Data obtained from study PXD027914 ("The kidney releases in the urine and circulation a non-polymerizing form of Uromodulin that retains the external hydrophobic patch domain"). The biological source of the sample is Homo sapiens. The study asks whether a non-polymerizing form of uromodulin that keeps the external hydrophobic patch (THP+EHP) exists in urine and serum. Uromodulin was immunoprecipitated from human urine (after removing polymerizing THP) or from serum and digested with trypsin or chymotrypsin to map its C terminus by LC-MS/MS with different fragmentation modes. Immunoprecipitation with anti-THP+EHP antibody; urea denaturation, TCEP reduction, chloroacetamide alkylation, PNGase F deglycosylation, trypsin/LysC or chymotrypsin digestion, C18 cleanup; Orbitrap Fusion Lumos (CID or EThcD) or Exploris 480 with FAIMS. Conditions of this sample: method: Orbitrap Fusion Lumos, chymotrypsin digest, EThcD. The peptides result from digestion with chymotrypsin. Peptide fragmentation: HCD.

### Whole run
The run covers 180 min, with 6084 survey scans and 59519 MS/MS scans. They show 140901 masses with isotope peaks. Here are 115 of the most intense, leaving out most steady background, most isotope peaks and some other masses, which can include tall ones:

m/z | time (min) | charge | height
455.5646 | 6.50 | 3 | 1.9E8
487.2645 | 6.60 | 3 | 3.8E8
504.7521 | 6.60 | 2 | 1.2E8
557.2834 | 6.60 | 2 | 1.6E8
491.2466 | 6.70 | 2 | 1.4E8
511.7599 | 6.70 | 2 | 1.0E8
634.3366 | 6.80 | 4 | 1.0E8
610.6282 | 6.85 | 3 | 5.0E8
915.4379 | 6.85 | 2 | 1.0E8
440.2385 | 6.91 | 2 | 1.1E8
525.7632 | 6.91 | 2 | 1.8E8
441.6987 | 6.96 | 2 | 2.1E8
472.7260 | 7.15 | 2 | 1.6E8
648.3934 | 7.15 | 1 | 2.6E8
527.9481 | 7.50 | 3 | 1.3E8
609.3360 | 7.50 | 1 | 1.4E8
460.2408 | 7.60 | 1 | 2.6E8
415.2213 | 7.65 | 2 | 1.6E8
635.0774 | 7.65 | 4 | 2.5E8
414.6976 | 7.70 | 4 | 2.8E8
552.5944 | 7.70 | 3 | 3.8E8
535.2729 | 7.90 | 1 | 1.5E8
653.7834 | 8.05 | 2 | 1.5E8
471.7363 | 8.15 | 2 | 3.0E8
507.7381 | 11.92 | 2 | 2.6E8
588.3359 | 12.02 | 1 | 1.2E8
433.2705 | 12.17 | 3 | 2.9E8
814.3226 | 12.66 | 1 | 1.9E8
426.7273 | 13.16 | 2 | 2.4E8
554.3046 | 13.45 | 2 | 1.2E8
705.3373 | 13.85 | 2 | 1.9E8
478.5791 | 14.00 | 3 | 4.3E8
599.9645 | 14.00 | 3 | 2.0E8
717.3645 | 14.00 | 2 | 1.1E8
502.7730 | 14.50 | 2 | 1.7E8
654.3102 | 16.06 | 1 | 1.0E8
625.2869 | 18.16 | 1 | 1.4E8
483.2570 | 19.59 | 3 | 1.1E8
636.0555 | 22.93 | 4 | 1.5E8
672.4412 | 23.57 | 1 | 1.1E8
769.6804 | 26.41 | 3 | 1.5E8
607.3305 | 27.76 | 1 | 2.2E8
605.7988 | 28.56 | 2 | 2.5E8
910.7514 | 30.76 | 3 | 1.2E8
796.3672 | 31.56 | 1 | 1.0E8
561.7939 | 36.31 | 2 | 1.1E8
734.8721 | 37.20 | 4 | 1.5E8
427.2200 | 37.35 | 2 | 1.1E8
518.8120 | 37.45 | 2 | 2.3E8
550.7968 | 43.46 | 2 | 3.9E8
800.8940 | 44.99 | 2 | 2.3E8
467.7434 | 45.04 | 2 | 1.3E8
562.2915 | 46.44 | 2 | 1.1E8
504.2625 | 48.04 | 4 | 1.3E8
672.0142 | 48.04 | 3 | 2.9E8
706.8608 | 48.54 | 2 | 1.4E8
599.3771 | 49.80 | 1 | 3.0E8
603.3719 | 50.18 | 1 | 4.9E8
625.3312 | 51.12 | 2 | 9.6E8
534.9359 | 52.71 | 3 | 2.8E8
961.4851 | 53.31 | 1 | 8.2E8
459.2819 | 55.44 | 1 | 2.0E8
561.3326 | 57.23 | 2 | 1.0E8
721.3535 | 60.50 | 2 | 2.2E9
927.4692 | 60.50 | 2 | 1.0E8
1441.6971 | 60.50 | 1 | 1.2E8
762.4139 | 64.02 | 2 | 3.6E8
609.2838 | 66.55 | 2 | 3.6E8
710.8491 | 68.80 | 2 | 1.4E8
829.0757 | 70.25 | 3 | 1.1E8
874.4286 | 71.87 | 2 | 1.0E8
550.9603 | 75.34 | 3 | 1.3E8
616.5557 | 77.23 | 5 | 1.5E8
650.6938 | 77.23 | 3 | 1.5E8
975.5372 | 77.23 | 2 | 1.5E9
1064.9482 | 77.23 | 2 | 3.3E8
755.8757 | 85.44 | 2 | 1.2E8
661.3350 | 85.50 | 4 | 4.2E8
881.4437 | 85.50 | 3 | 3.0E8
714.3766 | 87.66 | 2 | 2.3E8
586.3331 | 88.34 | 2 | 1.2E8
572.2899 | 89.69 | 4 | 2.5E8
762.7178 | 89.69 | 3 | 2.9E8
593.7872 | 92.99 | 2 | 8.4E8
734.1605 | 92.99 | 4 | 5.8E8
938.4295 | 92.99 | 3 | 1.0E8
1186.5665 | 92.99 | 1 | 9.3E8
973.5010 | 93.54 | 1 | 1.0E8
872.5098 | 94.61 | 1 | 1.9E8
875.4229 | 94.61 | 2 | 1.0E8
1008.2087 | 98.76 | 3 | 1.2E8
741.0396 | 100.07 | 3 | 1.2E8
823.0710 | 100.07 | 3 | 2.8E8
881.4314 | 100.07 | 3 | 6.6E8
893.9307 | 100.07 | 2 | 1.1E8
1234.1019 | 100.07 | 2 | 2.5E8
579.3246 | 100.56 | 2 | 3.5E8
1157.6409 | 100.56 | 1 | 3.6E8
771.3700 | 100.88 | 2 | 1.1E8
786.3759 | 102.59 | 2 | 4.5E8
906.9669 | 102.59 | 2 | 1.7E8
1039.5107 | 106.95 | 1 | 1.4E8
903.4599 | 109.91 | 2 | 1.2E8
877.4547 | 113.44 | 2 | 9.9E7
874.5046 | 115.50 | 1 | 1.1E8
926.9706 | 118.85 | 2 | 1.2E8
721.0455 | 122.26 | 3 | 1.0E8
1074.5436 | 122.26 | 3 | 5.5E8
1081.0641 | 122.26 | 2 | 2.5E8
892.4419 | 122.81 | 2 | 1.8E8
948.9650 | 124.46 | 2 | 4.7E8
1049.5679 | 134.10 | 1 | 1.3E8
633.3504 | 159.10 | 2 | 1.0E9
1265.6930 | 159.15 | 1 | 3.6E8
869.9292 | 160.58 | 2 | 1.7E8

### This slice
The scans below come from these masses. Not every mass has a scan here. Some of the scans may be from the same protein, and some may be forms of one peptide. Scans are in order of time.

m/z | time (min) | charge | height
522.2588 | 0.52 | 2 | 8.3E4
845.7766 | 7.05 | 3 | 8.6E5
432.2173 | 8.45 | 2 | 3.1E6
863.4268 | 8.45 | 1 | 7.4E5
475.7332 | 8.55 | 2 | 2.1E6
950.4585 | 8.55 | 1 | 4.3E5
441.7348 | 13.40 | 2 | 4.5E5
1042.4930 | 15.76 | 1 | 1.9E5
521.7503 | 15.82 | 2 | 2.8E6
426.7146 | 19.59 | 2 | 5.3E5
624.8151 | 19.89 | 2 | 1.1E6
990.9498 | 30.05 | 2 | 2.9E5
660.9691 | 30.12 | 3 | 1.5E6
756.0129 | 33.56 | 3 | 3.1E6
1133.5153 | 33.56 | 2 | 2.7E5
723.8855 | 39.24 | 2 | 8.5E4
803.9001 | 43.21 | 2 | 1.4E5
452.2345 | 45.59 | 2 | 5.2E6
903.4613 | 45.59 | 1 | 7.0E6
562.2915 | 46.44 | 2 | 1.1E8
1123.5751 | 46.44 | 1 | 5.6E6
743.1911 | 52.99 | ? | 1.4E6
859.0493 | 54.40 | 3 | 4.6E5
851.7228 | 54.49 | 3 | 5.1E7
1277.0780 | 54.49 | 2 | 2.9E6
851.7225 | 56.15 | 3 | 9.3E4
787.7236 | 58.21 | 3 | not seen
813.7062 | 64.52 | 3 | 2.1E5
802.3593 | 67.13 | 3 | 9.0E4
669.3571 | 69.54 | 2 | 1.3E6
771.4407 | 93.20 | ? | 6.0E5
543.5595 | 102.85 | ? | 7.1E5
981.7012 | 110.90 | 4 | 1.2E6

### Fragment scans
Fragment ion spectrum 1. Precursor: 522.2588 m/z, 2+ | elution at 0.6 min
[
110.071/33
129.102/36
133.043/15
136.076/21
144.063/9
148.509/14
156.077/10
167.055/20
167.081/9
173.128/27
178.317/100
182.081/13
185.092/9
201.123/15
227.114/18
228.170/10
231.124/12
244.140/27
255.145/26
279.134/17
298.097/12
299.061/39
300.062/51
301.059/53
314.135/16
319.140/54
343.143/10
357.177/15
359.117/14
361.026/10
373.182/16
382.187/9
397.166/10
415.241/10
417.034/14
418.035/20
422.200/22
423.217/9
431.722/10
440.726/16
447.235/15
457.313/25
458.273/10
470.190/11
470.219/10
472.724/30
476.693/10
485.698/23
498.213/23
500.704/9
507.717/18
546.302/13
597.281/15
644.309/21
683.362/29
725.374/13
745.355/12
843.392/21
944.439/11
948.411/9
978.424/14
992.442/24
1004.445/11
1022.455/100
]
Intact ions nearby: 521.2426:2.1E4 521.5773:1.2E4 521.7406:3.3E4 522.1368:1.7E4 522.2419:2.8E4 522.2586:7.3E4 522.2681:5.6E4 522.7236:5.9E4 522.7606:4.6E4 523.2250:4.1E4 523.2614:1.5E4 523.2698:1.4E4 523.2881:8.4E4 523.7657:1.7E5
Sequence: VTC[Carbamidomethyl]HVKHY, almost certain
From: Immunoglobulin heavy constant alpha 1 (IGHA1, P01876) (or a close relative)
Ions assigned: 319.140 = y_2, 110.071 = immonium H, 472.724 = y_7++, 683.362 = y_5, 173.128 = a_2, 498.213 = b_4, 422.200 = y_6++, 136.076 = immonium Y, 843.392 = y_6, 597.281 = b_5, 447.235 = y_3, 201.123 = b_2, 133.043 = immonium C(cam), 182.081 = y_1, 725.374 = b_6, 546.302 = y_4, 944.439 = y_7, 431.722 = b_7++, 343.143 = b_3-H2O, 470.219 = a_4, 397.166 = int C[Carbamidomethyl]HV

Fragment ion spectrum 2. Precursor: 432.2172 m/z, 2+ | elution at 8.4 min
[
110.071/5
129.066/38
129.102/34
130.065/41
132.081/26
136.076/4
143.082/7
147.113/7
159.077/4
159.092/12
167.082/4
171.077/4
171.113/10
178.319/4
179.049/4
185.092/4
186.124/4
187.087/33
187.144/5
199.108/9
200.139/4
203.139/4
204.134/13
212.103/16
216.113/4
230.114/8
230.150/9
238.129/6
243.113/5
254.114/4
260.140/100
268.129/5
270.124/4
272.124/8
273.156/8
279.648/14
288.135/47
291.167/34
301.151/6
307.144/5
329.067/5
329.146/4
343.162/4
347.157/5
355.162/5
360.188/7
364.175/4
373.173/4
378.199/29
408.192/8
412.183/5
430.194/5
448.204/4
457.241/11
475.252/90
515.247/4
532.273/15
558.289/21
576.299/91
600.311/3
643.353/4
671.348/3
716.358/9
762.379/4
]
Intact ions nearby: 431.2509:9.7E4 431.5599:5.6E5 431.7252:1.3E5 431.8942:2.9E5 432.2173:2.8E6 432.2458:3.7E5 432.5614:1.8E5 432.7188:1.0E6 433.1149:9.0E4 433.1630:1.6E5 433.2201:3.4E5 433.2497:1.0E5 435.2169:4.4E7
Sequence: TWTPSSGK, almost certain
From: Immunoglobulin heavy constant alpha 1 (IGHA1, P01876) (or a close relative)
Ions assigned: 260.140 = a_2, 576.299 = y_6, 475.252 = y_5, 288.135 = b_2, 291.167 = y_3, 129.102 = y_1-H2O, 378.199 = y_4, 558.289 = y_6-H2O, 279.648 = y_6-H2O++, 204.134 = y_2, 159.092 = immonium W, 457.241 = y_5-H2O, 171.113 = int TP-CO, 199.108 = int TP, 273.156 = y_3-H2O, 272.124 = int PSS, 360.188 = y_4-H2O, 147.113 = y_1, 238.129 = y_5++, 185.092 = int PS, 186.124 = y_2-H2O, 762.379 = y_7, 254.114 = int PSS-H2O, 329.146 = int PSSG, 373.173 = int TPSS, 167.082 = int PS-H2O, 270.124 = b_2-H2O

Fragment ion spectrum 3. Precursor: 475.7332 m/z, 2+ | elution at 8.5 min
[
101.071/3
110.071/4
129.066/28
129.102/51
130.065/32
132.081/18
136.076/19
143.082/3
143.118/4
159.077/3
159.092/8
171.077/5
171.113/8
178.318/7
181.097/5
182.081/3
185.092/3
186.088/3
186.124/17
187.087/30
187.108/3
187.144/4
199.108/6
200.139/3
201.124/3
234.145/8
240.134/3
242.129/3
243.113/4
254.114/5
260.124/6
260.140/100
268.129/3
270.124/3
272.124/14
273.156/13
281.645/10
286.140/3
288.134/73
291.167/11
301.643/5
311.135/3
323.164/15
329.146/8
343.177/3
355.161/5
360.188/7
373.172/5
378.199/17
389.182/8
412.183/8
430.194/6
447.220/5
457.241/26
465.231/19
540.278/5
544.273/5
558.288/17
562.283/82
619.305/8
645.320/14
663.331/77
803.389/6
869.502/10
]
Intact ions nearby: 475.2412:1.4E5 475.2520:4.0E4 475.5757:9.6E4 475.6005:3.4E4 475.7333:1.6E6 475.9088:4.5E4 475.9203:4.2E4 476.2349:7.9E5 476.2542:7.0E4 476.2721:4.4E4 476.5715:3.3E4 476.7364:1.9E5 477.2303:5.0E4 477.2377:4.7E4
Compared with scan 2, the neutral mass is about 87.03 Da heavier. Shared peaks include that scan's b_2. Shifted by that mass: scan 2's y_1 to 234.145 (y_2 here), y_2 to 291.167 (y_3 here), y_3 to 378.199 (y_4 here), y_4 to 465.231 (y_5 here), y_5 to 562.283 (y_6 here).
Sequence: TWTPSSGKS, almost certain
From: Immunoglobulin heavy constant alpha 1 (IGHA1, P01876) (or a close relative)
Ions assigned: 260.140 = a_2, 562.283 = y_6, 663.331 = y_7, 288.134 = b_2, 457.241 = int PSSGK, 465.231 = y_5, 378.199 = y_4, 186.124 = int GK, 323.164 = y_7-H2O++, 272.124 = int PSS, 645.320 = y_7-H2O, 273.156 = y_3-H2O, 291.167 = y_3, 281.645 = y_6++, 234.145 = y_2, 159.092 = immonium W, 389.182 = b_3, 329.146 = int PSSG, 171.113 = int TP-CO, 360.188 = y_4-H2O, 199.108 = int TP, 254.114 = int PSS-H2O, 544.273 = y_6-H2O, 373.172 = int TPSS, 181.097 = int TP-H2O, 447.220 = y_5-H2O, 270.124 = b_2-H2O, 286.140 = int TPS, 185.092 = int PS, 268.129 = int TPS-H2O

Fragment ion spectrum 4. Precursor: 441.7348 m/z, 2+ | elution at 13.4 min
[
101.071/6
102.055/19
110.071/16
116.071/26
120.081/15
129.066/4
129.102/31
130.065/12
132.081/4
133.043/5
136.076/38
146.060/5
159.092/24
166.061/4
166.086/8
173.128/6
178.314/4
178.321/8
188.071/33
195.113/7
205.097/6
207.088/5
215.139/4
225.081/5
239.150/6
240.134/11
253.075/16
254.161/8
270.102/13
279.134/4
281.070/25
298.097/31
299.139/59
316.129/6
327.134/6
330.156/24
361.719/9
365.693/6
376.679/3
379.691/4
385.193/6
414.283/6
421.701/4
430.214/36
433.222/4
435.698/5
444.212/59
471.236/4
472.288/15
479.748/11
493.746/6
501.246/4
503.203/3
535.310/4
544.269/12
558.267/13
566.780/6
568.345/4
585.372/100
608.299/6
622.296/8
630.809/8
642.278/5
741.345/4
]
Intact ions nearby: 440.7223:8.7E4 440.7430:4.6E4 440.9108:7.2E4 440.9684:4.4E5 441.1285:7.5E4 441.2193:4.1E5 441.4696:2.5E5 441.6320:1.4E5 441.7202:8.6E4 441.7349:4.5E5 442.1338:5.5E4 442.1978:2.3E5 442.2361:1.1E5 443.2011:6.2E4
Sequence: no peptide assigned

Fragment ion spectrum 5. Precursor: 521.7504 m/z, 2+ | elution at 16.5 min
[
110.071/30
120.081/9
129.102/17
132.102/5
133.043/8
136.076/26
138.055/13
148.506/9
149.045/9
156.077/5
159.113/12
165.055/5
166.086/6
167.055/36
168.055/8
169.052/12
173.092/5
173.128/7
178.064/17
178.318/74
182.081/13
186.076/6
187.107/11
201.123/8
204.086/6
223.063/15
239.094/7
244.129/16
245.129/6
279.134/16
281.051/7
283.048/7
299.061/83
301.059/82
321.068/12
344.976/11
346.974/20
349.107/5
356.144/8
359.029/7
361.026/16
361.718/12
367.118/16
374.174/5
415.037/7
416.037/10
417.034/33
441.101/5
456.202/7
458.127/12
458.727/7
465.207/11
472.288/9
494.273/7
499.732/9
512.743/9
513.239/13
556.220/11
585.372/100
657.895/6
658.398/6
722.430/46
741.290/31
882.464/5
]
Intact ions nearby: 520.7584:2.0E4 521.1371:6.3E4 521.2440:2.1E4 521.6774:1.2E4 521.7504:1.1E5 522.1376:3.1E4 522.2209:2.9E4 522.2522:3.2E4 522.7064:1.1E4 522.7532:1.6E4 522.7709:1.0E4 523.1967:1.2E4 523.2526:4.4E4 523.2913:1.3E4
Sequence: C[Carbamidomethyl]C[Carbamidomethyl]HPRLSL, almost certain
From: Immunoglobulin heavy constant alpha 1 (IGHA1, P01876) (or a close relative)
Ions assigned: 585.372 = y_5, 722.430 = y_6, 110.071 = immonium H, 513.239 = precursor-NH3++, 361.718 = y_6++, 458.127 = b_3, 321.068 = b_2, 512.743 = precursor-H2O++, 356.144 = b_5++, 133.043 = a_1, 201.123 = y_2-H2O, 456.202 = b_7++, 132.102 = y_1, 882.464 = y_7

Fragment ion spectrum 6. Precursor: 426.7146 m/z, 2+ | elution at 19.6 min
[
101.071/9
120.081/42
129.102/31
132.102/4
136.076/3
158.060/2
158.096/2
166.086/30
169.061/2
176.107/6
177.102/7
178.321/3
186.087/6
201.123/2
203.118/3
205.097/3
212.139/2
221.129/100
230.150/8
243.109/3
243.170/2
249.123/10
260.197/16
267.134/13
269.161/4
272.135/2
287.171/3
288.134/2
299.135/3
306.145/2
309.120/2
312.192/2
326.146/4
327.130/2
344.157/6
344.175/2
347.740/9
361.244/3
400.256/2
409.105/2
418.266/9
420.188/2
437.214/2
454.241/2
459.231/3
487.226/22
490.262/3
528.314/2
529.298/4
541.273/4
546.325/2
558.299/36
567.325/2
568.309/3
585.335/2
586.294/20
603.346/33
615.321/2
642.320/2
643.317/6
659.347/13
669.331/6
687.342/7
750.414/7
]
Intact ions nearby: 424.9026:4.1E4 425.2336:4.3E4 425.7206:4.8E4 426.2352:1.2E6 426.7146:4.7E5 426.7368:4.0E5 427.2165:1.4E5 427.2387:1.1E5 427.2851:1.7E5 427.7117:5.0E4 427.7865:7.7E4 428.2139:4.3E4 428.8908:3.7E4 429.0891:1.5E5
Sequence: RDASGVTF, more likely than not
From: Immunoglobulin heavy constant alpha 1 (IGHA1, P01876), if the peptide is right
Ions assigned: 120.081 = immonium F, 558.299 = a_6, 166.086 = y_1, 487.226 = b_5, 586.294 = b_6, 267.134 = y_2, 659.347 = a_7, 249.123 = y_2-H2O, 687.342 = b_7, 669.331 = b_7-H2O, 326.146 = b_3-NH3, 459.231 = a_5, 344.175 = b_7++, 272.135 = b_2

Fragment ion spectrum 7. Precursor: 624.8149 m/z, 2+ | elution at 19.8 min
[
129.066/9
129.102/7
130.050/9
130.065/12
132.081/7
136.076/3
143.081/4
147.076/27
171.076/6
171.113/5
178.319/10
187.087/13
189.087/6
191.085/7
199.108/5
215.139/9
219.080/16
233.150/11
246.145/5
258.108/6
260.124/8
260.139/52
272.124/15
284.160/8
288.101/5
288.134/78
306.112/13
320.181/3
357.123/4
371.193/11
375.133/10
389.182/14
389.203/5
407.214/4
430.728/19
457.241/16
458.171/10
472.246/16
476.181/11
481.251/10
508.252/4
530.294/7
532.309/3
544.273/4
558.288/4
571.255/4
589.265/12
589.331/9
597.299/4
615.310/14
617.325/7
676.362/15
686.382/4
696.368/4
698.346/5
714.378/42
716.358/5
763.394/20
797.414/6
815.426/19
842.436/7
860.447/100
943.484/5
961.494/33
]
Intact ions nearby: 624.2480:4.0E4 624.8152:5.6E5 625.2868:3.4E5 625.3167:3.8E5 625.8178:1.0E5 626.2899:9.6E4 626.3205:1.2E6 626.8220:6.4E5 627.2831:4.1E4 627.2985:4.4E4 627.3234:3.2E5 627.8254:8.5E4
Against scan 3, the neutral mass is about 298.16 Da heavier. Shared peaks include that scan's b_2 and b_3. Shifted by that mass: that scan's y_2 to 532.309 (y_5 here), y_3 to 589.331 (y_6 here), y_4 to 676.362 (y_7 here), y_5 to 763.394 (y_8 here), y_6 to 860.447 (y_9 here).
Sequence: TWTPSSGKSAVQ, almost certain
From: Immunoglobulin heavy constant alpha 1 (IGHA1, P01876) (or a close relative)
Ions assigned: 860.447 = y_9, 288.134 = b_2, 260.139 = a_2, 961.494 = y_10, 147.076 = y_1, 763.394 = y_8, 430.728 = y_9++, 457.241 = int PSSGK, 472.246 = y_10-H2O++, 272.124 = int PSS, 676.362 = y_7, 389.182 = b_3, 481.251 = y_10++, 130.050 = y_1-NH3, 129.066 = y_1-H2O, 589.331 = y_6, 842.436 = y_9-H2O, 246.145 = y_2, 199.108 = int TP, 171.113 = int AV, 943.484 = y_10-H2O, 544.273 = int PSSGKS, 532.309 = y_5

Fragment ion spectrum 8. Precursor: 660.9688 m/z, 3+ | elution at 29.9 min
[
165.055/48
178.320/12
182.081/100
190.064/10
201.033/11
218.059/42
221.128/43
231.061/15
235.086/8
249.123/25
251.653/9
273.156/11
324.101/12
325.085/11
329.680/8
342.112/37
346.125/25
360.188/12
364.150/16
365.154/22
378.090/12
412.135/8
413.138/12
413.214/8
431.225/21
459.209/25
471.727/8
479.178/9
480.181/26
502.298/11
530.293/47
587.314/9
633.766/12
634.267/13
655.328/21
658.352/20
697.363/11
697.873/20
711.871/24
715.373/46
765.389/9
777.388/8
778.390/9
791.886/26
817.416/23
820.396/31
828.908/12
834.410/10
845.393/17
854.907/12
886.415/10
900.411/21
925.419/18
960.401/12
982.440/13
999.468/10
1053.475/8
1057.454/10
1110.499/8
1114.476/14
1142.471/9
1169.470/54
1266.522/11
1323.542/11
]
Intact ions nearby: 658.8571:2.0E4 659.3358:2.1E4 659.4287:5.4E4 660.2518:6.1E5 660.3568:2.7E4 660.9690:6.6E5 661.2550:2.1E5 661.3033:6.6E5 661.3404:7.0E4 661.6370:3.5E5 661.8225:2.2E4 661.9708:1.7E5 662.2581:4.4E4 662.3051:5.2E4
Sequence: SGKSAVQGPPERDLC[Carbamidomethyl]GC[Carbamidomethyl]Y, almost certain
From: Immunoglobulin heavy constant alpha 1 (IGHA1, P01876) (or a close relative)
Ions assigned: 182.081 = y_1, 1169.470 = y_9, 530.293 = b_6, 715.373 = b_8, 218.059 = int C[Carbamidomethyl]G, 342.112 = y_2, 820.396 = b_16++, 791.886 = b_15++, 711.871 = b_14++, 655.328 = b_13++, 431.225 = b_5, 900.411 = b_17++, 658.352 = b_7, 634.267 = y_10++ iso1, 633.766 = y_10++, 360.188 = b_4, 324.101 = y_2-H2O, 378.090 = int C[Carbamidomethyl]GC[Carbamidomethyl], 273.156 = b_3, 1266.522 = y_10, 1323.542 = y_11, 502.298 = a_6, 697.363 = b_8-H2O, 190.064 = int C[Carbamidomethyl]G-CO, 413.214 = b_5-H2O, 329.680 = b_7++

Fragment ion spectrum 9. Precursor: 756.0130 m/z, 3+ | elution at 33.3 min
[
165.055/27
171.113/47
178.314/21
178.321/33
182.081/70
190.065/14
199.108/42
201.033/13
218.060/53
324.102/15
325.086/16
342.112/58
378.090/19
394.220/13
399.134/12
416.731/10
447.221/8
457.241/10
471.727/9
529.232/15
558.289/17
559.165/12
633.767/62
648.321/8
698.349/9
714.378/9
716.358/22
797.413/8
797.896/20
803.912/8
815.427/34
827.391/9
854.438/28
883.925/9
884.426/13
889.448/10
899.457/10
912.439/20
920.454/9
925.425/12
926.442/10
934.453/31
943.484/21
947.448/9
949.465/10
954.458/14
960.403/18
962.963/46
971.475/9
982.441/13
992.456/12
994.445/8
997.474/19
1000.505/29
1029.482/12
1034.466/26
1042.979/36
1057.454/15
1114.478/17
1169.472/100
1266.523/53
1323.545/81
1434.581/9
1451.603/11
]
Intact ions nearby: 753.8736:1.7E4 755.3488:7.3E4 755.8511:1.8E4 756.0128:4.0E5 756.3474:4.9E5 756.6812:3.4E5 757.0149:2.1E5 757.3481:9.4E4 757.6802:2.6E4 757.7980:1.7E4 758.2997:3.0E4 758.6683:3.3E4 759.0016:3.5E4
Relative to scan 8, the neutral mass is about 285.13 Da heavier. Shared peaks include scan 8's y_1, y_2, y_9, y_10, y_10++ and y_11. Moved by the same mass: that scan's b_3 to 558.289 (b_6 here), b_5 to 716.358 (b_8 here), b_6 to 815.427 (b_9 here), b_7 to 943.484 (b_10 here), b_8 to 1000.505 (b_11 here).
Sequence: TPSSGKSAVQGPPERDLC[Carbamidomethyl]GC[Carbamidomethyl]Y, almost certain
From: Immunoglobulin heavy constant alpha 1 (IGHA1, P01876) (or a close relative)
Ions assigned: 1169.472 = y_9, 1323.545 = y_11, 182.081 = y_1, 633.767 = y_10++, 342.112 = y_2, 218.060 = int C[Carbamidomethyl]G, 1266.523 = y_10, 171.113 = a_2, 962.963 = b_19++, 199.108 = b_2, 1042.979 = b_20++, 815.427 = b_9, 934.453 = b_18++, 1000.505 = b_11, 854.438 = b_17++, 1034.466 = y_19++, 716.358 = b_8, 943.484 = b_10, 797.896 = b_16++, 378.090 = int C[Carbamidomethyl]GC[Carbamidomethyl], 558.289 = b_6, 324.102 = y_2-H2O, 954.458 = b_19-NH3++, 190.065 = int C[Carbamidomethyl]G-CO, 982.441 = y_18-NH3++, 399.134 = y_3, 559.165 = y_4, 1451.603 = y_12, 457.241 = int PSSGK, 698.349 = b_8-H2O, 1434.581 = y_12-NH3, 797.413 = b_9-H2O

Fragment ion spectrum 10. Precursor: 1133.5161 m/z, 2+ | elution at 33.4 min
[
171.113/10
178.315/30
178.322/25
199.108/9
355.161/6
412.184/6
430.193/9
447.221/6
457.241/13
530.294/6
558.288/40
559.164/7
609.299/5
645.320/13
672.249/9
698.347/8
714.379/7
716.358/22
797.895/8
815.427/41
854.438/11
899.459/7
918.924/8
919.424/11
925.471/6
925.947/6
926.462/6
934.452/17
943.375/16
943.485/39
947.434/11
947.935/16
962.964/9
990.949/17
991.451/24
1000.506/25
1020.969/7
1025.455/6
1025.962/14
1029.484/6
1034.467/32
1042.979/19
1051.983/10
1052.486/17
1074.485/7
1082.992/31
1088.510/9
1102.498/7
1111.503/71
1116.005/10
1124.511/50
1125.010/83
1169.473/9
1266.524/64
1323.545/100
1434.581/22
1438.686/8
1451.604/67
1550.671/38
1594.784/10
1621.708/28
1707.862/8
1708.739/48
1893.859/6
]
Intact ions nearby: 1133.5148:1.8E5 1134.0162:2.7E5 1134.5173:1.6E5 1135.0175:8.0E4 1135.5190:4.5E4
Same neutral mass as scan 9, at another charge and at about the same time. Recurring here: that scan's b_19++, b_20++, y_4, y_9, y_10, y_11, y_12 and y_19++.
Sequence: TPSSGKSAVQGPPERDLC[Carbamidomethyl]GC[Carbamidomethyl]Y, almost certain
From: Immunoglobulin heavy constant alpha 1 (IGHA1, P01876) (or a close relative)
Ions assigned: 1323.545 = y_11, 1125.010 = precursor-NH3++, 1451.604 = y_12, 1266.524 = y_10, 1124.511 = precursor-H2O++, 1708.739 = y_15, 815.427 = b_9, 558.288 = b_6, 943.485 = b_10, 1550.671 = y_13, 1034.467 = y_19++, 1082.992 = y_20++, 1621.708 = y_14, 1000.506 = b_11, 991.451 = y_18++ iso1, 1434.581 = y_12-NH3, 716.358 = b_8, 1042.979 = b_20++, 934.452 = b_18++, 990.949 = y_18++, 943.375 = y_7, 947.935 = y_17++ iso1, 1025.962 = y_19-NH3++, 645.320 = b_7, 457.241 = int PSSGK, 947.434 = y_17++, 919.424 = y_16++ iso1, 854.438 = b_17++, 171.113 = a_2, 1594.784 = b_16, 672.249 = y_5, 1169.473 = y_9, 962.964 = b_19++, 199.108 = b_2, 430.193 = b_5, 1707.862 = b_17, 918.924 = y_16++, 698.347 = b_8-H2O, 797.895 = b_16++, 559.164 = y_4, 1074.485 = y_20-NH3++, 355.161 = b_4-H2O, 1893.859 = y_17, 412.184 = b_5-H2O, 926.462 = b_10-NH3, 925.471 = b_10-H2O, 530.294 = a_6, 925.947 = b_18-NH3++, 1025.455 = y_19-H2O++

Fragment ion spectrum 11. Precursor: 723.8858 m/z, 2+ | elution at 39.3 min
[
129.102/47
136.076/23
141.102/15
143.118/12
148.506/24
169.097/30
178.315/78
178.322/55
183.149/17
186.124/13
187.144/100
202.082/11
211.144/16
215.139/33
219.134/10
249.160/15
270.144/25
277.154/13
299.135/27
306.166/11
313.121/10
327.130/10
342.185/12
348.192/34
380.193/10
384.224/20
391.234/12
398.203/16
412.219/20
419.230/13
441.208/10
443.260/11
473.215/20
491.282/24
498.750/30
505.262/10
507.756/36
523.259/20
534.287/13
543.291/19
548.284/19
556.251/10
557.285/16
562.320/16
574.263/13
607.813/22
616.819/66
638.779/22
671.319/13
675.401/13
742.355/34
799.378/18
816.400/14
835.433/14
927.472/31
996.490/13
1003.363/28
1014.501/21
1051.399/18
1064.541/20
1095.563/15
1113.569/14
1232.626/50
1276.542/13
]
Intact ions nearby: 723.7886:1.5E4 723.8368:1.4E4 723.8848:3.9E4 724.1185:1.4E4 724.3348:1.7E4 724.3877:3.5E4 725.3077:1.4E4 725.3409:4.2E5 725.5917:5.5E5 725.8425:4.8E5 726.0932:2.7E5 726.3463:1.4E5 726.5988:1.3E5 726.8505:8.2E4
Sequence: TLPATQC[Carbamidomethyl]LAGKSVT, almost certain
From: Immunoglobulin heavy constant alpha 1 (IGHA1, P01876)
Ions assigned: 187.144 = a_2, 616.819 = y_12++, 1232.626 = y_12, 215.139 = b_2, 270.144 = int PAT, 491.282 = y_5, 607.813 = y_12-H2O++, 473.215 = int QC[Carbamidomethyl]LA, 1064.541 = y_10, 562.320 = y_6, 398.203 = int PATQ, 835.433 = y_8, 996.490 = b_10-NH3, 671.319 = int PATQC[Carbamidomethyl]L, 675.401 = y_7, 306.166 = y_3, 219.134 = y_2

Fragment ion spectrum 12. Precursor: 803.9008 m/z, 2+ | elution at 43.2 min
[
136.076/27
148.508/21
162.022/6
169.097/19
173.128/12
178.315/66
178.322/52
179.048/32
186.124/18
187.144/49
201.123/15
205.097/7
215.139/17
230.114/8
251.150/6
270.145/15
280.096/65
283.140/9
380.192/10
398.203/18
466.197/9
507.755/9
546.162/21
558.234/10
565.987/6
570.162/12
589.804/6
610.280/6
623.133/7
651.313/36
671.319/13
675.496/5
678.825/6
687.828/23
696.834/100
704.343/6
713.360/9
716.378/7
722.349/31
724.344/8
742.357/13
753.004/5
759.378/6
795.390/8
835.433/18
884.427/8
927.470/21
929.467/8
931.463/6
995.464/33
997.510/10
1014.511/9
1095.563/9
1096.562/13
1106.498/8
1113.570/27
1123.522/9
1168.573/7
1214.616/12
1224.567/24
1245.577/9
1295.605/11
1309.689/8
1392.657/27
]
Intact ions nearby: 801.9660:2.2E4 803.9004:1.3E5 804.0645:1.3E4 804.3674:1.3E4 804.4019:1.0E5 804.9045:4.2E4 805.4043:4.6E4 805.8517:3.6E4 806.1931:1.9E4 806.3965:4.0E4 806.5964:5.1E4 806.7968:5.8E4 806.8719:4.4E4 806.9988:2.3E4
Relative to scan 11, the neutral mass is about 160.03 Da heavier. Shared peaks include that scan's b_2. Moved by the same mass: scan 11's y_3 to 466.197 (y_4 here), y_5 to 651.313 (y_6 here), y_6 to 722.349 (y_7 here), y_7 to 835.433 (y_8 here), y_8 to 995.464 (y_9 here).
Sequence: TLPATQC[Carbamidomethyl]LAGKSVTC[Carbamidomethyl], almost certain
From: Immunoglobulin heavy constant alpha 1 (IGHA1, P01876)
Ions assigned: 696.834 = y_13++, 280.096 = y_2, 187.144 = a_2, 651.313 = y_6, 995.464 = y_9, 179.048 = y_1, 722.349 = y_7, 1392.657 = y_13, 1224.567 = y_11, 687.828 = y_13-H2O++, 169.097 = int PA, 398.203 = int PATQ, 186.124 = int GK, 835.433 = y_8, 215.139 = b_2, 270.145 = int PAT, 201.123 = int VT, 671.319 = int PATQC[Carbamidomethyl]L, 173.128 = int VT-CO, 1295.605 = y_12, 558.234 = int PATQC[Carbamidomethyl], 1123.522 = y_10, 466.197 = y_4, 1106.498 = y_10-NH3, 795.390 = precursor-NH3++, 1309.689 = b_13-H2O, 230.114 = int TQ, 704.343 = y_7-H2O

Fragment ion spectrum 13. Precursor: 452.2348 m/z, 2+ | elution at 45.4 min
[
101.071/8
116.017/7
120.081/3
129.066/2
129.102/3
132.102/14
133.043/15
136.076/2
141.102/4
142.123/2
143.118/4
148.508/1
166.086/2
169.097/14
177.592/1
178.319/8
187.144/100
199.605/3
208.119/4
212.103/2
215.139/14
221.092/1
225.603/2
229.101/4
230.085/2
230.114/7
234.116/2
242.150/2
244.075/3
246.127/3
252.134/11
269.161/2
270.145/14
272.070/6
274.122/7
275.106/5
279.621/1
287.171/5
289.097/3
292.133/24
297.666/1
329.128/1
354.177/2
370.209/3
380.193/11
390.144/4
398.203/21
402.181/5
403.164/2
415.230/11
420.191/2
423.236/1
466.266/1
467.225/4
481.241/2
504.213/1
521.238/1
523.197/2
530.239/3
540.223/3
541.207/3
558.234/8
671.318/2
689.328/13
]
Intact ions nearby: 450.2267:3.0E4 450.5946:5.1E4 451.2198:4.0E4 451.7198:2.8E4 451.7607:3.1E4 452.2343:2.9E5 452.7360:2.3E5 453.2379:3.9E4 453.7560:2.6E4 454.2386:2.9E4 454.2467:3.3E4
Relative to scan 11, the neutral mass is about 543.30 Da lighter. Recurring here: that scan's b_2. Shifted by that mass: scan 11's y_7 to 132.102 (y_1 here), y_8 to 292.133 (y_2 here), y_10 to 521.238 (y_4 here), y_12 to 689.328 (y_6 here).
Sequence: TLPATQC[Carbamidomethyl]L, almost certain
From: Immunoglobulin heavy constant alpha 1 (IGHA1, P01876)
Ions assigned: 187.144 = a_2, 292.133 = y_2, 398.203 = int PATQ, 133.043 = immonium C(cam), 215.139 = b_2, 169.097 = int PA, 270.145 = int PAT, 132.102 = y_1, 689.328 = y_6, 252.134 = int PAT-H2O, 558.234 = int PATQC[Carbamidomethyl], 101.071 = immonium Q, 230.114 = int TQ, 274.122 = y_2-H2O, 402.181 = y_3-H2O, 390.144 = int TQC[Carbamidomethyl], 141.102 = int PA-CO, 289.097 = int QC[Carbamidomethyl], 671.318 = y_6-H2O, 420.191 = y_3, 212.103 = int TQ-H2O, 403.164 = y_3-NH3, 504.213 = y_4-NH3, 466.266 = b_5-H2O, 521.238 = y_4

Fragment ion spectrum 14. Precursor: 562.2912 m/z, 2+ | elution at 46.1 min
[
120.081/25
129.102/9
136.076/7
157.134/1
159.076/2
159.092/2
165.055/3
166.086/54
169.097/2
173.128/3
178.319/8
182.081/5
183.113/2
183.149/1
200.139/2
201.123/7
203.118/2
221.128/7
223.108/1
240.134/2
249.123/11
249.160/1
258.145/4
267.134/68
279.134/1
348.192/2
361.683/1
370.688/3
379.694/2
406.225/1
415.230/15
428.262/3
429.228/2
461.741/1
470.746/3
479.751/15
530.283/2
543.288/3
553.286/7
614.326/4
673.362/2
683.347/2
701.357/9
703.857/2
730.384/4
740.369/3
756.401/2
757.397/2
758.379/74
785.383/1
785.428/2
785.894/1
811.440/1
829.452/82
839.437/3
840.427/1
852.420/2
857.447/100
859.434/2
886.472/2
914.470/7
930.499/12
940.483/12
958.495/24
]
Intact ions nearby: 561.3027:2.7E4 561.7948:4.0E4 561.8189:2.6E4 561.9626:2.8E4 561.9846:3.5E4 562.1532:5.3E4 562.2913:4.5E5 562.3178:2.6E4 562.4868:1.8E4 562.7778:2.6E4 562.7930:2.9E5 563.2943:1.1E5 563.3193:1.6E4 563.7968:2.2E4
Sequence: TGLRDASGVTF, almost certain
From: Immunoglobulin heavy constant alpha 1 (IGHA1, P01876)
Ions assigned: 857.447 = b_9, 829.452 = a_9, 758.379 = b_8, 267.134 = y_2, 166.086 = y_1, 120.081 = immonium F, 958.495 = b_10, 479.751 = b_10++, 940.483 = b_10-H2O, 930.499 = a_10, 249.123 = y_2-H2O, 701.357 = b_7, 553.286 = precursor-H2O++, 201.123 = int VT, 614.326 = b_6, 730.384 = a_8, 258.145 = int GVT, 543.288 = b_5, 740.369 = b_8-H2O, 470.746 = b_10-H2O++, 839.437 = b_9-H2O, 428.262 = b_4, 370.688 = b_8-H2O++, 173.128 = int VT-CO, 429.228 = b_9++, 183.113 = int VT-H2O, 348.192 = y_3-H2O, 683.347 = b_7-H2O, 379.694 = b_8++, 852.420 = y_8, 673.362 = a_7, 159.076 = b_2, 240.134 = int GVT-H2O, 840.427 = b_9-NH3

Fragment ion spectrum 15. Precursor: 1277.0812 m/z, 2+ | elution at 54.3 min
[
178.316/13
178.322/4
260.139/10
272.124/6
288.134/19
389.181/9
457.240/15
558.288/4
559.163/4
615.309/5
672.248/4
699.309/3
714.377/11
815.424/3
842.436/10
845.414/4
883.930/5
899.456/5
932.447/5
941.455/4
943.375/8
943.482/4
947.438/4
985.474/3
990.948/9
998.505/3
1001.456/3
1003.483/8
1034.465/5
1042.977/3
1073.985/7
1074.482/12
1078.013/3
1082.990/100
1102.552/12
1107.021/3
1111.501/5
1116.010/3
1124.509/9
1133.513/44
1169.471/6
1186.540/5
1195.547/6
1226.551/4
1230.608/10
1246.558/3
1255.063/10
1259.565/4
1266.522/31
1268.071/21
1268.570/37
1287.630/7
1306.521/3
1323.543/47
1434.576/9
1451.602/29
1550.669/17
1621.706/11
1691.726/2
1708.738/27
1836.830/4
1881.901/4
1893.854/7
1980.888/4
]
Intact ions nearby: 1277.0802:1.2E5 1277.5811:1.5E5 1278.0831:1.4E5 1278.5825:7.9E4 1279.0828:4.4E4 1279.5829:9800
Against scan 10, the neutral mass is about 287.13 Da heavier. The peaks in common include scan 10's y_13, y_14, y_15, y_17, y_17++, y_18++, y_19++ and y_20++. Shifted by that mass: scan 10's b_6 to 845.414 (b_8 here), b_7 to 932.447 (b_9 here), b_8 to 1003.483 (b_10 here), b_9 to 1102.552 (b_11 here), b_10 to 1230.608 (b_12 here).
Sequence: TWTPSSGKSAVQGPPERDLC[Carbamidomethyl]GC[Carbamidomethyl]Y, almost certain
From: Immunoglobulin heavy constant alpha 1 (IGHA1, P01876) (or a close relative)
Ions assigned: 1082.990 = y_20++, 1323.543 = y_11, 1133.513 = y_21++, 1268.570 = precursor-NH3++, 1266.522 = y_10, 1451.602 = y_12, 1708.738 = y_15, 1268.071 = precursor-H2O++, 288.134 = b_2, 1550.669 = y_13, 457.240 = int PSSGK, 1102.552 = b_11, 1074.482 = y_20-NH3++, 1621.706 = y_14, 1230.608 = b_12, 260.139 = a_2, 1434.576 = y_12-NH3, 1124.509 = y_21-H2O++, 389.181 = b_3, 990.948 = y_18++, 943.375 = y_7, 1003.483 = b_10, 1893.854 = y_17, 1287.630 = b_13, 1073.985 = y_20-H2O++, 1169.471 = y_9, 272.124 = int PSS, 932.447 = b_9, 1034.465 = y_19++, 1186.540 = b_22++, 845.414 = b_8, 672.248 = y_5, 941.455 = b_18++, 1836.830 = y_16, 1226.551 = y_22++, 1881.901 = b_18, 1980.888 = y_18, 559.163 = y_4, 947.438 = y_17++, 1078.013 = b_20++, 985.474 = b_10-H2O, 699.309 = b_7-H2O, 1306.521 = y_11-NH3, 1691.726 = y_15-NH3

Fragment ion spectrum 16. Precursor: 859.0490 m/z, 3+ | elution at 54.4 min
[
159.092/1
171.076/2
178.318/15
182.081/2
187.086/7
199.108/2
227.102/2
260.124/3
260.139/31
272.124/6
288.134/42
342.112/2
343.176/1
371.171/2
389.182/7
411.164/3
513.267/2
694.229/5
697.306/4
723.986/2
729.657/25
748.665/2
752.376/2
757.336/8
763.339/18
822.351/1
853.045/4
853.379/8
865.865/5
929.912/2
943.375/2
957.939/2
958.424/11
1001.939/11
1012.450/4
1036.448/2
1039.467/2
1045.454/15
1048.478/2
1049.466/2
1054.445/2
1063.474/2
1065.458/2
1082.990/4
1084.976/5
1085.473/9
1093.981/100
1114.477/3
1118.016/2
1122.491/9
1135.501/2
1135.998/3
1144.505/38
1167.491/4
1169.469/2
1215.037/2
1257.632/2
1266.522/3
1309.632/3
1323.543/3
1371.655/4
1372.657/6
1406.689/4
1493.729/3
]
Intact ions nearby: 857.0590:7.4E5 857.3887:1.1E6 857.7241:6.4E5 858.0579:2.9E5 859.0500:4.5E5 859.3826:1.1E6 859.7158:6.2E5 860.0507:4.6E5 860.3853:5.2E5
Sequence: none found

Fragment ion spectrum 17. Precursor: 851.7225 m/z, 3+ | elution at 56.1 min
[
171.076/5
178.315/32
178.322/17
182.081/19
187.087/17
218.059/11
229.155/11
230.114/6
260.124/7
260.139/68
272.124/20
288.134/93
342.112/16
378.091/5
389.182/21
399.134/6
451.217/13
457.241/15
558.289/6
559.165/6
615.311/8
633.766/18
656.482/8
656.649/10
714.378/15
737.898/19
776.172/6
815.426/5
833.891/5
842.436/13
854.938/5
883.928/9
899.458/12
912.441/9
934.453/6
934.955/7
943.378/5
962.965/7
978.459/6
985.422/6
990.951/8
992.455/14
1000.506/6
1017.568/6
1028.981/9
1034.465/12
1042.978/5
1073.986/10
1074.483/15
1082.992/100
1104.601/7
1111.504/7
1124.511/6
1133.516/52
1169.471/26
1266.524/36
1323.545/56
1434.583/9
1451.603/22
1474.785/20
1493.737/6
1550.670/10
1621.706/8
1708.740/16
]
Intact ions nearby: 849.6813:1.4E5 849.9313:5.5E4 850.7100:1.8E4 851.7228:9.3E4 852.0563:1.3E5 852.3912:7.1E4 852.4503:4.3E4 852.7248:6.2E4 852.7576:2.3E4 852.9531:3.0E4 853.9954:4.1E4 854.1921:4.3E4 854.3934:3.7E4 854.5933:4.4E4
The same neutral mass as scan 15, at another charge, but 2 min later. Shared peaks include that scan's y_12, y_13, y_14, y_15, y_18++, y_19++, y_20++ and y_21++.
Sequence: TWTPSSGKSAVQGPPERDLC[Carbamidomethyl]GC[Carbamidomethyl]Y, almost certain
From: Immunoglobulin heavy constant alpha 1 (IGHA1, P01876) (or a close relative)
Ions assigned: 1082.992 = y_20++, 288.134 = b_2, 260.139 = a_2, 1323.545 = y_11, 1133.516 = y_21++, 1266.524 = y_10, 1169.471 = y_9, 1451.603 = y_12, 389.182 = b_3, 272.124 = int PSS, 182.081 = y_1, 633.766 = y_10++, 1708.740 = y_15, 342.112 = y_2, 1074.483 = y_20-NH3++, 457.241 = int PSSGK, 1034.465 = y_19++, 218.059 = int C[Carbamidomethyl]G, 1550.670 = y_13, 1073.986 = y_20-H2O++, 1434.583 = y_12-NH3, 990.951 = y_18++, 1621.706 = y_14, 1124.511 = y_21-H2O++, 559.165 = y_4, 399.134 = y_3, 943.378 = y_7, 378.091 = int C[Carbamidomethyl]GC[Carbamidomethyl]

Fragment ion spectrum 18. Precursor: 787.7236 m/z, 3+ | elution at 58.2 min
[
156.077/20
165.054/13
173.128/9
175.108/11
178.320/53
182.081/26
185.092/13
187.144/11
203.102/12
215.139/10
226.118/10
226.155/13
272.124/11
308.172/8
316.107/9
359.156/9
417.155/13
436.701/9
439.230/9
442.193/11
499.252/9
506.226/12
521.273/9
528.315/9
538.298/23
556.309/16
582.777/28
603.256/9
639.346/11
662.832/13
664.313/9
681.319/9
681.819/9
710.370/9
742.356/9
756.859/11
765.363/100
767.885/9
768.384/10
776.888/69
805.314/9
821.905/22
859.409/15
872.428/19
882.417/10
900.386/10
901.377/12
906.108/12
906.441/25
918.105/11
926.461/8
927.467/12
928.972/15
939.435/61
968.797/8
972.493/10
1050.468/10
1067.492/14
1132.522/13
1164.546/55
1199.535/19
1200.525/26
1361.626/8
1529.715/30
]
Sequence: TTSSQLTLPATQC[Carbamidomethyl]LAGKSVTC[Carbamidomethyl]H, almost certain
From: Immunoglobulin heavy constant alpha 1 (IGHA1, P01876)
Ions assigned: 765.363 = y_14++, 1529.715 = y_14, 821.905 = y_15++, 156.077 = y_1, 872.428 = y_16++, 859.409 = y_8, 928.972 = y_17++, 1132.522 = y_10, 417.155 = y_3, 185.092 = b_2-H2O, 203.102 = b_2, 175.108 = a_2, 272.124 = b_3-H2O, 972.493 = y_9, 681.819 = y_12++ iso1, 316.107 = y_2, 603.256 = y_5, 359.156 = b_4-H2O, 681.319 = y_12++, 1361.626 = y_12

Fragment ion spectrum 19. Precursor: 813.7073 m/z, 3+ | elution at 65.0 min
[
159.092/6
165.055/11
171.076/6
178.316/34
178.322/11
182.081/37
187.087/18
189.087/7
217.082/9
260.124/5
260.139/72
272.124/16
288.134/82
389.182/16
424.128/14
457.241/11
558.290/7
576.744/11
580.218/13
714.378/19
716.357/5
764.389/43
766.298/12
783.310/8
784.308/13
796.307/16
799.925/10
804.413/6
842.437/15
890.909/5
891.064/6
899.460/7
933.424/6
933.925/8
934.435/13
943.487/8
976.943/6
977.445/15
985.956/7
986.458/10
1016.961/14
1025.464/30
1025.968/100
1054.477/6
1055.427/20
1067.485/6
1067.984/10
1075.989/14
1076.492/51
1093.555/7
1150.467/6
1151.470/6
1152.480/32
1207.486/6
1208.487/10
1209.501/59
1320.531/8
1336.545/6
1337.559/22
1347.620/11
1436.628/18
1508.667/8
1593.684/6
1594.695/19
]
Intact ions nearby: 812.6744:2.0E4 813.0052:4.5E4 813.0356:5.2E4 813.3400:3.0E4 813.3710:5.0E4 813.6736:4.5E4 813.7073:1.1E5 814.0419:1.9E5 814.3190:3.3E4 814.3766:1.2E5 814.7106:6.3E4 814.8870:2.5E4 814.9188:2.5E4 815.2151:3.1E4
Relative to scan 17, the neutral mass is about 114.05 Da lighter. Shared peaks include that scan's b_2, b_3 and y_1. Moved by the same mass, divided by the ion's charge: scan 17's y_9 to 1055.427, y_10 to 1152.480, y_10++ to 576.744, y_11 to 1209.501, y_12 to 1337.559.
Sequence: TWTPSSGKSAVQGPPERDLCGCY, almost certain
From: Immunoglobulin heavy constant alpha 1 (IGHA1, P01876) (or a close relative)
Ions assigned: 1025.968 = y_20++, 288.134 = b_2, 260.139 = a_2, 1209.501 = y_11, 1076.492 = y_21++, 182.081 = y_1, 1152.480 = y_10, 1337.559 = y_12, 1055.427 = y_9, 1594.695 = y_15, 1436.628 = y_13, 272.124 = int PSS, 389.182 = b_3, 977.445 = y_19++, 1016.961 = y_20-H2O++, 934.435 = y_18++ iso1, 576.744 = y_10++, 457.241 = int PSSGK, 986.458 = b_10-NH3, 1067.984 = y_21-NH3++, 1320.531 = y_12-NH3, 933.925 = y_18++, 1067.485 = y_21-H2O++, 159.092 = immonium W

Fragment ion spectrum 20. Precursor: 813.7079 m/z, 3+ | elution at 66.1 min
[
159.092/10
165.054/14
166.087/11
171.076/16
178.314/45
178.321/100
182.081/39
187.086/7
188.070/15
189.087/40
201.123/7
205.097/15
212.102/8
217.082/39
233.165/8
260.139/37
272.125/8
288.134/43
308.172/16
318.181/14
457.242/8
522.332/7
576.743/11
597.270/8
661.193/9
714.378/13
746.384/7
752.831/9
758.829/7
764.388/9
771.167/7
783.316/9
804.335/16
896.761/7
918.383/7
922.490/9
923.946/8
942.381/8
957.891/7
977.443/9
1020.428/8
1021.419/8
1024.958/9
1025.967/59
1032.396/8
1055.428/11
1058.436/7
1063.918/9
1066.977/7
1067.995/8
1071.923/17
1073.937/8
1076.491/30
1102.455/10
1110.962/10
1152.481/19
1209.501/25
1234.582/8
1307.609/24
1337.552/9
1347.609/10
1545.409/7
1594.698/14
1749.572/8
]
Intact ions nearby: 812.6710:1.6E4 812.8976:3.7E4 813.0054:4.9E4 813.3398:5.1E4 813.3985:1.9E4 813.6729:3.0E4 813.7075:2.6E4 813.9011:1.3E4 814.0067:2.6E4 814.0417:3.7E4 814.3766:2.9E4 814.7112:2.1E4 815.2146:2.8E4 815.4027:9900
The same precursor as scan 19. The peaks in common include that scan's y_10, y_10++, y_11, y_12, y_15, y_19++, y_20++ and y_21++.
Sequence: TWTPSSGKSAVQGPPERDLCGCY, highly likely
From: Immunoglobulin heavy constant alpha 1 (IGHA1, P01876) (or a close relative)
Ions assigned: 1025.967 = y_20++, 288.134 = b_2, 182.081 = y_1, 260.139 = a_2, 1076.491 = y_21++, 1209.501 = y_11, 1152.481 = y_10, 1594.698 = y_15, 1055.428 = y_9, 576.743 = y_10++, 159.092 = immonium W, 977.443 = y_19++, 1337.552 = y_12, 457.242 = int PSSGK, 272.125 = int PSS

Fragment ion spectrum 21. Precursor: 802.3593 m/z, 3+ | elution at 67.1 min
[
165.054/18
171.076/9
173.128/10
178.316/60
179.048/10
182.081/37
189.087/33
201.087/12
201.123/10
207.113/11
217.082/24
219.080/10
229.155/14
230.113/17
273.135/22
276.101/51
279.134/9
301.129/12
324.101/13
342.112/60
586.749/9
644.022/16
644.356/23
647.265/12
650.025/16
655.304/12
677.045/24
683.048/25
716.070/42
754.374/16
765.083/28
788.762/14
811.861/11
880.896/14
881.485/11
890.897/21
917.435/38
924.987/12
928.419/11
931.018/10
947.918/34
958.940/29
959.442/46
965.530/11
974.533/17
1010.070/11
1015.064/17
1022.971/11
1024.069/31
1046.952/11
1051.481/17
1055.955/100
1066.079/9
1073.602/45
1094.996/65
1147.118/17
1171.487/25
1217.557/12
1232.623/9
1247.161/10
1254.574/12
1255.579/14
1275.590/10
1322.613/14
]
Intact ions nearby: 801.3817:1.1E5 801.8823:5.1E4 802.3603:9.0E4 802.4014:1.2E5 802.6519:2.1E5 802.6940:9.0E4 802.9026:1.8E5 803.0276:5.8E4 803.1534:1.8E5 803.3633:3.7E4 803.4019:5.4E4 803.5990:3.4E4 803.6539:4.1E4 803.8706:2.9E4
Sequence: SESGQGVTARNFPPSQDASGDLY and a sodium ion in place of a proton (+21.982 Da), position not fixed by the fragments, about even
From: Immunoglobulin heavy constant alpha 1 (IGHA1, P01876), if the peptide is right
Ions assigned: 1055.955 = b_21++, 1094.996 = y_21++, 959.442 = b_19++ iso1, 182.081 = y_1, 189.087 = a_2, 958.940 = b_19++, 1171.487 = y_11, 217.082 = b_2, 1051.481 = y_20++, 880.896 = y_16++, 1217.557 = b_12-NH3, 647.265 = y_6, 1022.971 = y_19++, 1046.952 = b_21-H2O++

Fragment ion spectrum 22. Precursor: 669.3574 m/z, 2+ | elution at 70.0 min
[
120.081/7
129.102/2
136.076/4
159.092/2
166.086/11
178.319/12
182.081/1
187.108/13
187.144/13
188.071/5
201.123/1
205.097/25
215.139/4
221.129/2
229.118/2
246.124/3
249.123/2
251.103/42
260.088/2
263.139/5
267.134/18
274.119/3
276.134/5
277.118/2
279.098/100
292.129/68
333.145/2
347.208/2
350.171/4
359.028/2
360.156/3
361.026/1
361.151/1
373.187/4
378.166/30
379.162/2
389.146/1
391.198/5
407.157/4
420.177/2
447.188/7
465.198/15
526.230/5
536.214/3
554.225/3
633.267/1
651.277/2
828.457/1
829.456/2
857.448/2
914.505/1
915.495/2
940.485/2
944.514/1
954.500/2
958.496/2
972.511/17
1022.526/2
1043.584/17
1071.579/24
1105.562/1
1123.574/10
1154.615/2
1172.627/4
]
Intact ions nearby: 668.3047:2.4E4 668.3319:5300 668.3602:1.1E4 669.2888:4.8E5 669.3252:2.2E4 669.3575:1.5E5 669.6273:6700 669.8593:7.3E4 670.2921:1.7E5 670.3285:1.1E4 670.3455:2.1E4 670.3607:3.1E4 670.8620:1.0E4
Compared with scan 14, the neutral mass is about 214.13 Da heavier. Recurring here: that scan's y_1 and y_2. Shifted by that mass: scan 14's b_6 to 828.457 (b_8 here), b_7 to 915.495 (b_9 here), b_8 to 972.511 (b_10 here), b_9 to 1071.579 (b_11 here), b_10 to 1172.627 (b_12 here).
Sequence: TLTGLRDASGVTF, almost certain
From: Immunoglobulin heavy constant alpha 1 (IGHA1, P01876)
Ions assigned: 1071.579 = b_11, 267.134 = y_2, 1043.584 = a_11, 972.511 = b_10, 187.144 = a_2, 166.086 = y_1, 1123.574 = y_11, 120.081 = immonium F, 215.139 = b_2, 1172.627 = b_12, 1154.615 = b_12-H2O, 249.123 = y_2-H2O, 1022.526 = y_10, 915.495 = b_9, 954.500 = b_10-H2O, 944.514 = a_10, 1105.562 = y_11-H2O, 828.457 = b_8

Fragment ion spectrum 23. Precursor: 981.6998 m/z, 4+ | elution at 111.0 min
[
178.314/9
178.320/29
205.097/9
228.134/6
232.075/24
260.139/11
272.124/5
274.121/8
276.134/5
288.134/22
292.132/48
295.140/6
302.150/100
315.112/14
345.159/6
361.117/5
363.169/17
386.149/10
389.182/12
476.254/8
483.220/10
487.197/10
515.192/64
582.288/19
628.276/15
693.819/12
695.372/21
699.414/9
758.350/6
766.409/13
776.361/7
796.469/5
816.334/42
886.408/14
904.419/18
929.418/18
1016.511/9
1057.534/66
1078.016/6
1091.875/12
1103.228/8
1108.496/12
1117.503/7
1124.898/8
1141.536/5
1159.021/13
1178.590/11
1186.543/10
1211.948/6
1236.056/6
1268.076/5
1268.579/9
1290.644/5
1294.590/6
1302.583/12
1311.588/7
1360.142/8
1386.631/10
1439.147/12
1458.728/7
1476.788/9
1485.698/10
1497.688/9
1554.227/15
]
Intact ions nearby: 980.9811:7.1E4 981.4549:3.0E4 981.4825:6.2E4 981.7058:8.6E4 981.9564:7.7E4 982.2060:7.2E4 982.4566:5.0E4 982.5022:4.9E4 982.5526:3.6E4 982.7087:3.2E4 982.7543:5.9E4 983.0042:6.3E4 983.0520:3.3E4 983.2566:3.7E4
Sequence: TWTPSSGKSAVQGPPERDLC[Carbamidomethyl]GC[Carbamidomethyl]YSVSSVLPGC[Carbamidomethyl]AEPW via the M+1 peak, highly likely
From: Immunoglobulin heavy constant alpha 1 (IGHA1, P01876)
Ions assigned: 302.150 = y_2, 515.192 = int PGC[Carbamidomethyl]AE, 816.334 = y_7, 288.134 = b_2, 929.418 = y_8, 1554.227 = b_29++, 315.112 = int PGC[Carbamidomethyl], 1302.583 = b_24-H2O++, 1439.147 = b_27-H2O++, 389.182 = b_3, 260.139 = a_2, 386.149 = int PGC[Carbamidomethyl]A, 1186.543 = b_22++, 205.097 = y_1, 1268.579 = b_23++ iso1, 1497.688 = b_28++, 1117.503 = y_31+++, 1311.588 = b_24++, 1078.016 = b_20++, 1268.076 = b_23++, 361.117 = int C[Carbamidomethyl]AE, 272.124 = int PSS

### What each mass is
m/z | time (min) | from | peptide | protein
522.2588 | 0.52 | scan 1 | VTC[Carbamidomethyl]HVKHY | IGHA1 (or a close relative)
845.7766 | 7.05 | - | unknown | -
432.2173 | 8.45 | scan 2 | TWTPSSGK | IGHA1 (or a close relative)
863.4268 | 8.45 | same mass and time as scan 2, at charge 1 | TWTPSSGK | IGHA1 (or a close relative)
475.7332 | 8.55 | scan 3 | TWTPSSGKS | IGHA1 (or a close relative)
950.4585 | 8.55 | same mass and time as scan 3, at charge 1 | TWTPSSGKS | IGHA1 (or a close relative)
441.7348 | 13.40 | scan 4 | unknown | -
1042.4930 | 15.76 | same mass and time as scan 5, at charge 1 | C[Carbamidomethyl]C[Carbamidomethyl]HPRLSL | IGHA1 (or a close relative)
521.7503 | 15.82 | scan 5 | C[Carbamidomethyl]C[Carbamidomethyl]HPRLSL | IGHA1 (or a close relative)
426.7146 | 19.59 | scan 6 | RDASGVTF (uncertain) | IGHA1, if the peptide is right
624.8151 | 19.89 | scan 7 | TWTPSSGKSAVQ | IGHA1 (or a close relative)
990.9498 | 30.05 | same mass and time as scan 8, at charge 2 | SGKSAVQGPPERDLC[Carbamidomethyl]GC[Carbamidomethyl]Y | IGHA1 (or a close relative)
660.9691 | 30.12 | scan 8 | SGKSAVQGPPERDLC[Carbamidomethyl]GC[Carbamidomethyl]Y | IGHA1 (or a close relative)
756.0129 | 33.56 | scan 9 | TPSSGKSAVQGPPERDLC[Carbamidomethyl]GC[Carbamidomethyl]Y | IGHA1 (or a close relative)
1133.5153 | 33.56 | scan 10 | TPSSGKSAVQGPPERDLC[Carbamidomethyl]GC[Carbamidomethyl]Y | IGHA1 (or a close relative)
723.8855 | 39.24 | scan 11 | TLPATQC[Carbamidomethyl]LAGKSVT | IGHA1
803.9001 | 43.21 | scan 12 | TLPATQC[Carbamidomethyl]LAGKSVTC[Carbamidomethyl] | IGHA1
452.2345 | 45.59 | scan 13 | TLPATQC[Carbamidomethyl]L | IGHA1
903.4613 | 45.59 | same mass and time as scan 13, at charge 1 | TLPATQC[Carbamidomethyl]L | IGHA1
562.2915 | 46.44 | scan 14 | TGLRDASGVTF | IGHA1
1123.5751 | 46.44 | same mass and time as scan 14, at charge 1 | TGLRDASGVTF | IGHA1
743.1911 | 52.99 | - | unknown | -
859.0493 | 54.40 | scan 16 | unknown | -
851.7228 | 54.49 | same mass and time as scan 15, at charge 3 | TWTPSSGKSAVQGPPERDLC[Carbamidomethyl]GC[Carbamidomethyl]Y | IGHA1 (or a close relative)
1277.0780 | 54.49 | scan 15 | TWTPSSGKSAVQGPPERDLC[Carbamidomethyl]GC[Carbamidomethyl]Y | IGHA1 (or a close relative)
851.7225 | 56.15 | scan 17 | TWTPSSGKSAVQGPPERDLC[Carbamidomethyl]GC[Carbamidomethyl]Y | IGHA1 (or a close relative)
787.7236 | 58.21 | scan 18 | TTSSQLTLPATQC[Carbamidomethyl]LAGKSVTC[Carbamidomethyl]H | IGHA1
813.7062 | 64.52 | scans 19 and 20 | TWTPSSGKSAVQGPPERDLCGCY | IGHA1 (or a close relative)
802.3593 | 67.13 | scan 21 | SESGQGVTARNFPPSQDASGDLY with a sodium ion in place of a proton (+21.982 Da) (unlocalised) (only a guess) | IGHA1, if the peptide is right
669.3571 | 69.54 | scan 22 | TLTGLRDASGVTF | IGHA1
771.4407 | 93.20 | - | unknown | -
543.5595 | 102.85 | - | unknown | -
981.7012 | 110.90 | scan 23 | TWTPSSGKSAVQGPPERDLC[Carbamidomethyl]GC[Carbamidomethyl]YSVSSVLPGC[Carbamidomethyl]AEPW via the M+1 peak | IGHA1

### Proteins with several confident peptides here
- Scans 1, 2, 3, 5, 7, 8, 9, 10, 11, 12, 13, 14, 15, 17, 18, 19, 20, 22 and 23: 15 peptides of Immunoglobulin heavy constant alpha 1 (IGHA1, P01876). These scans cover residues 65-90, 122-129 and 148-196 of its 398 residues. 8 of the peptides could also come from a close relative. Scans 6 and 21 may belong here too.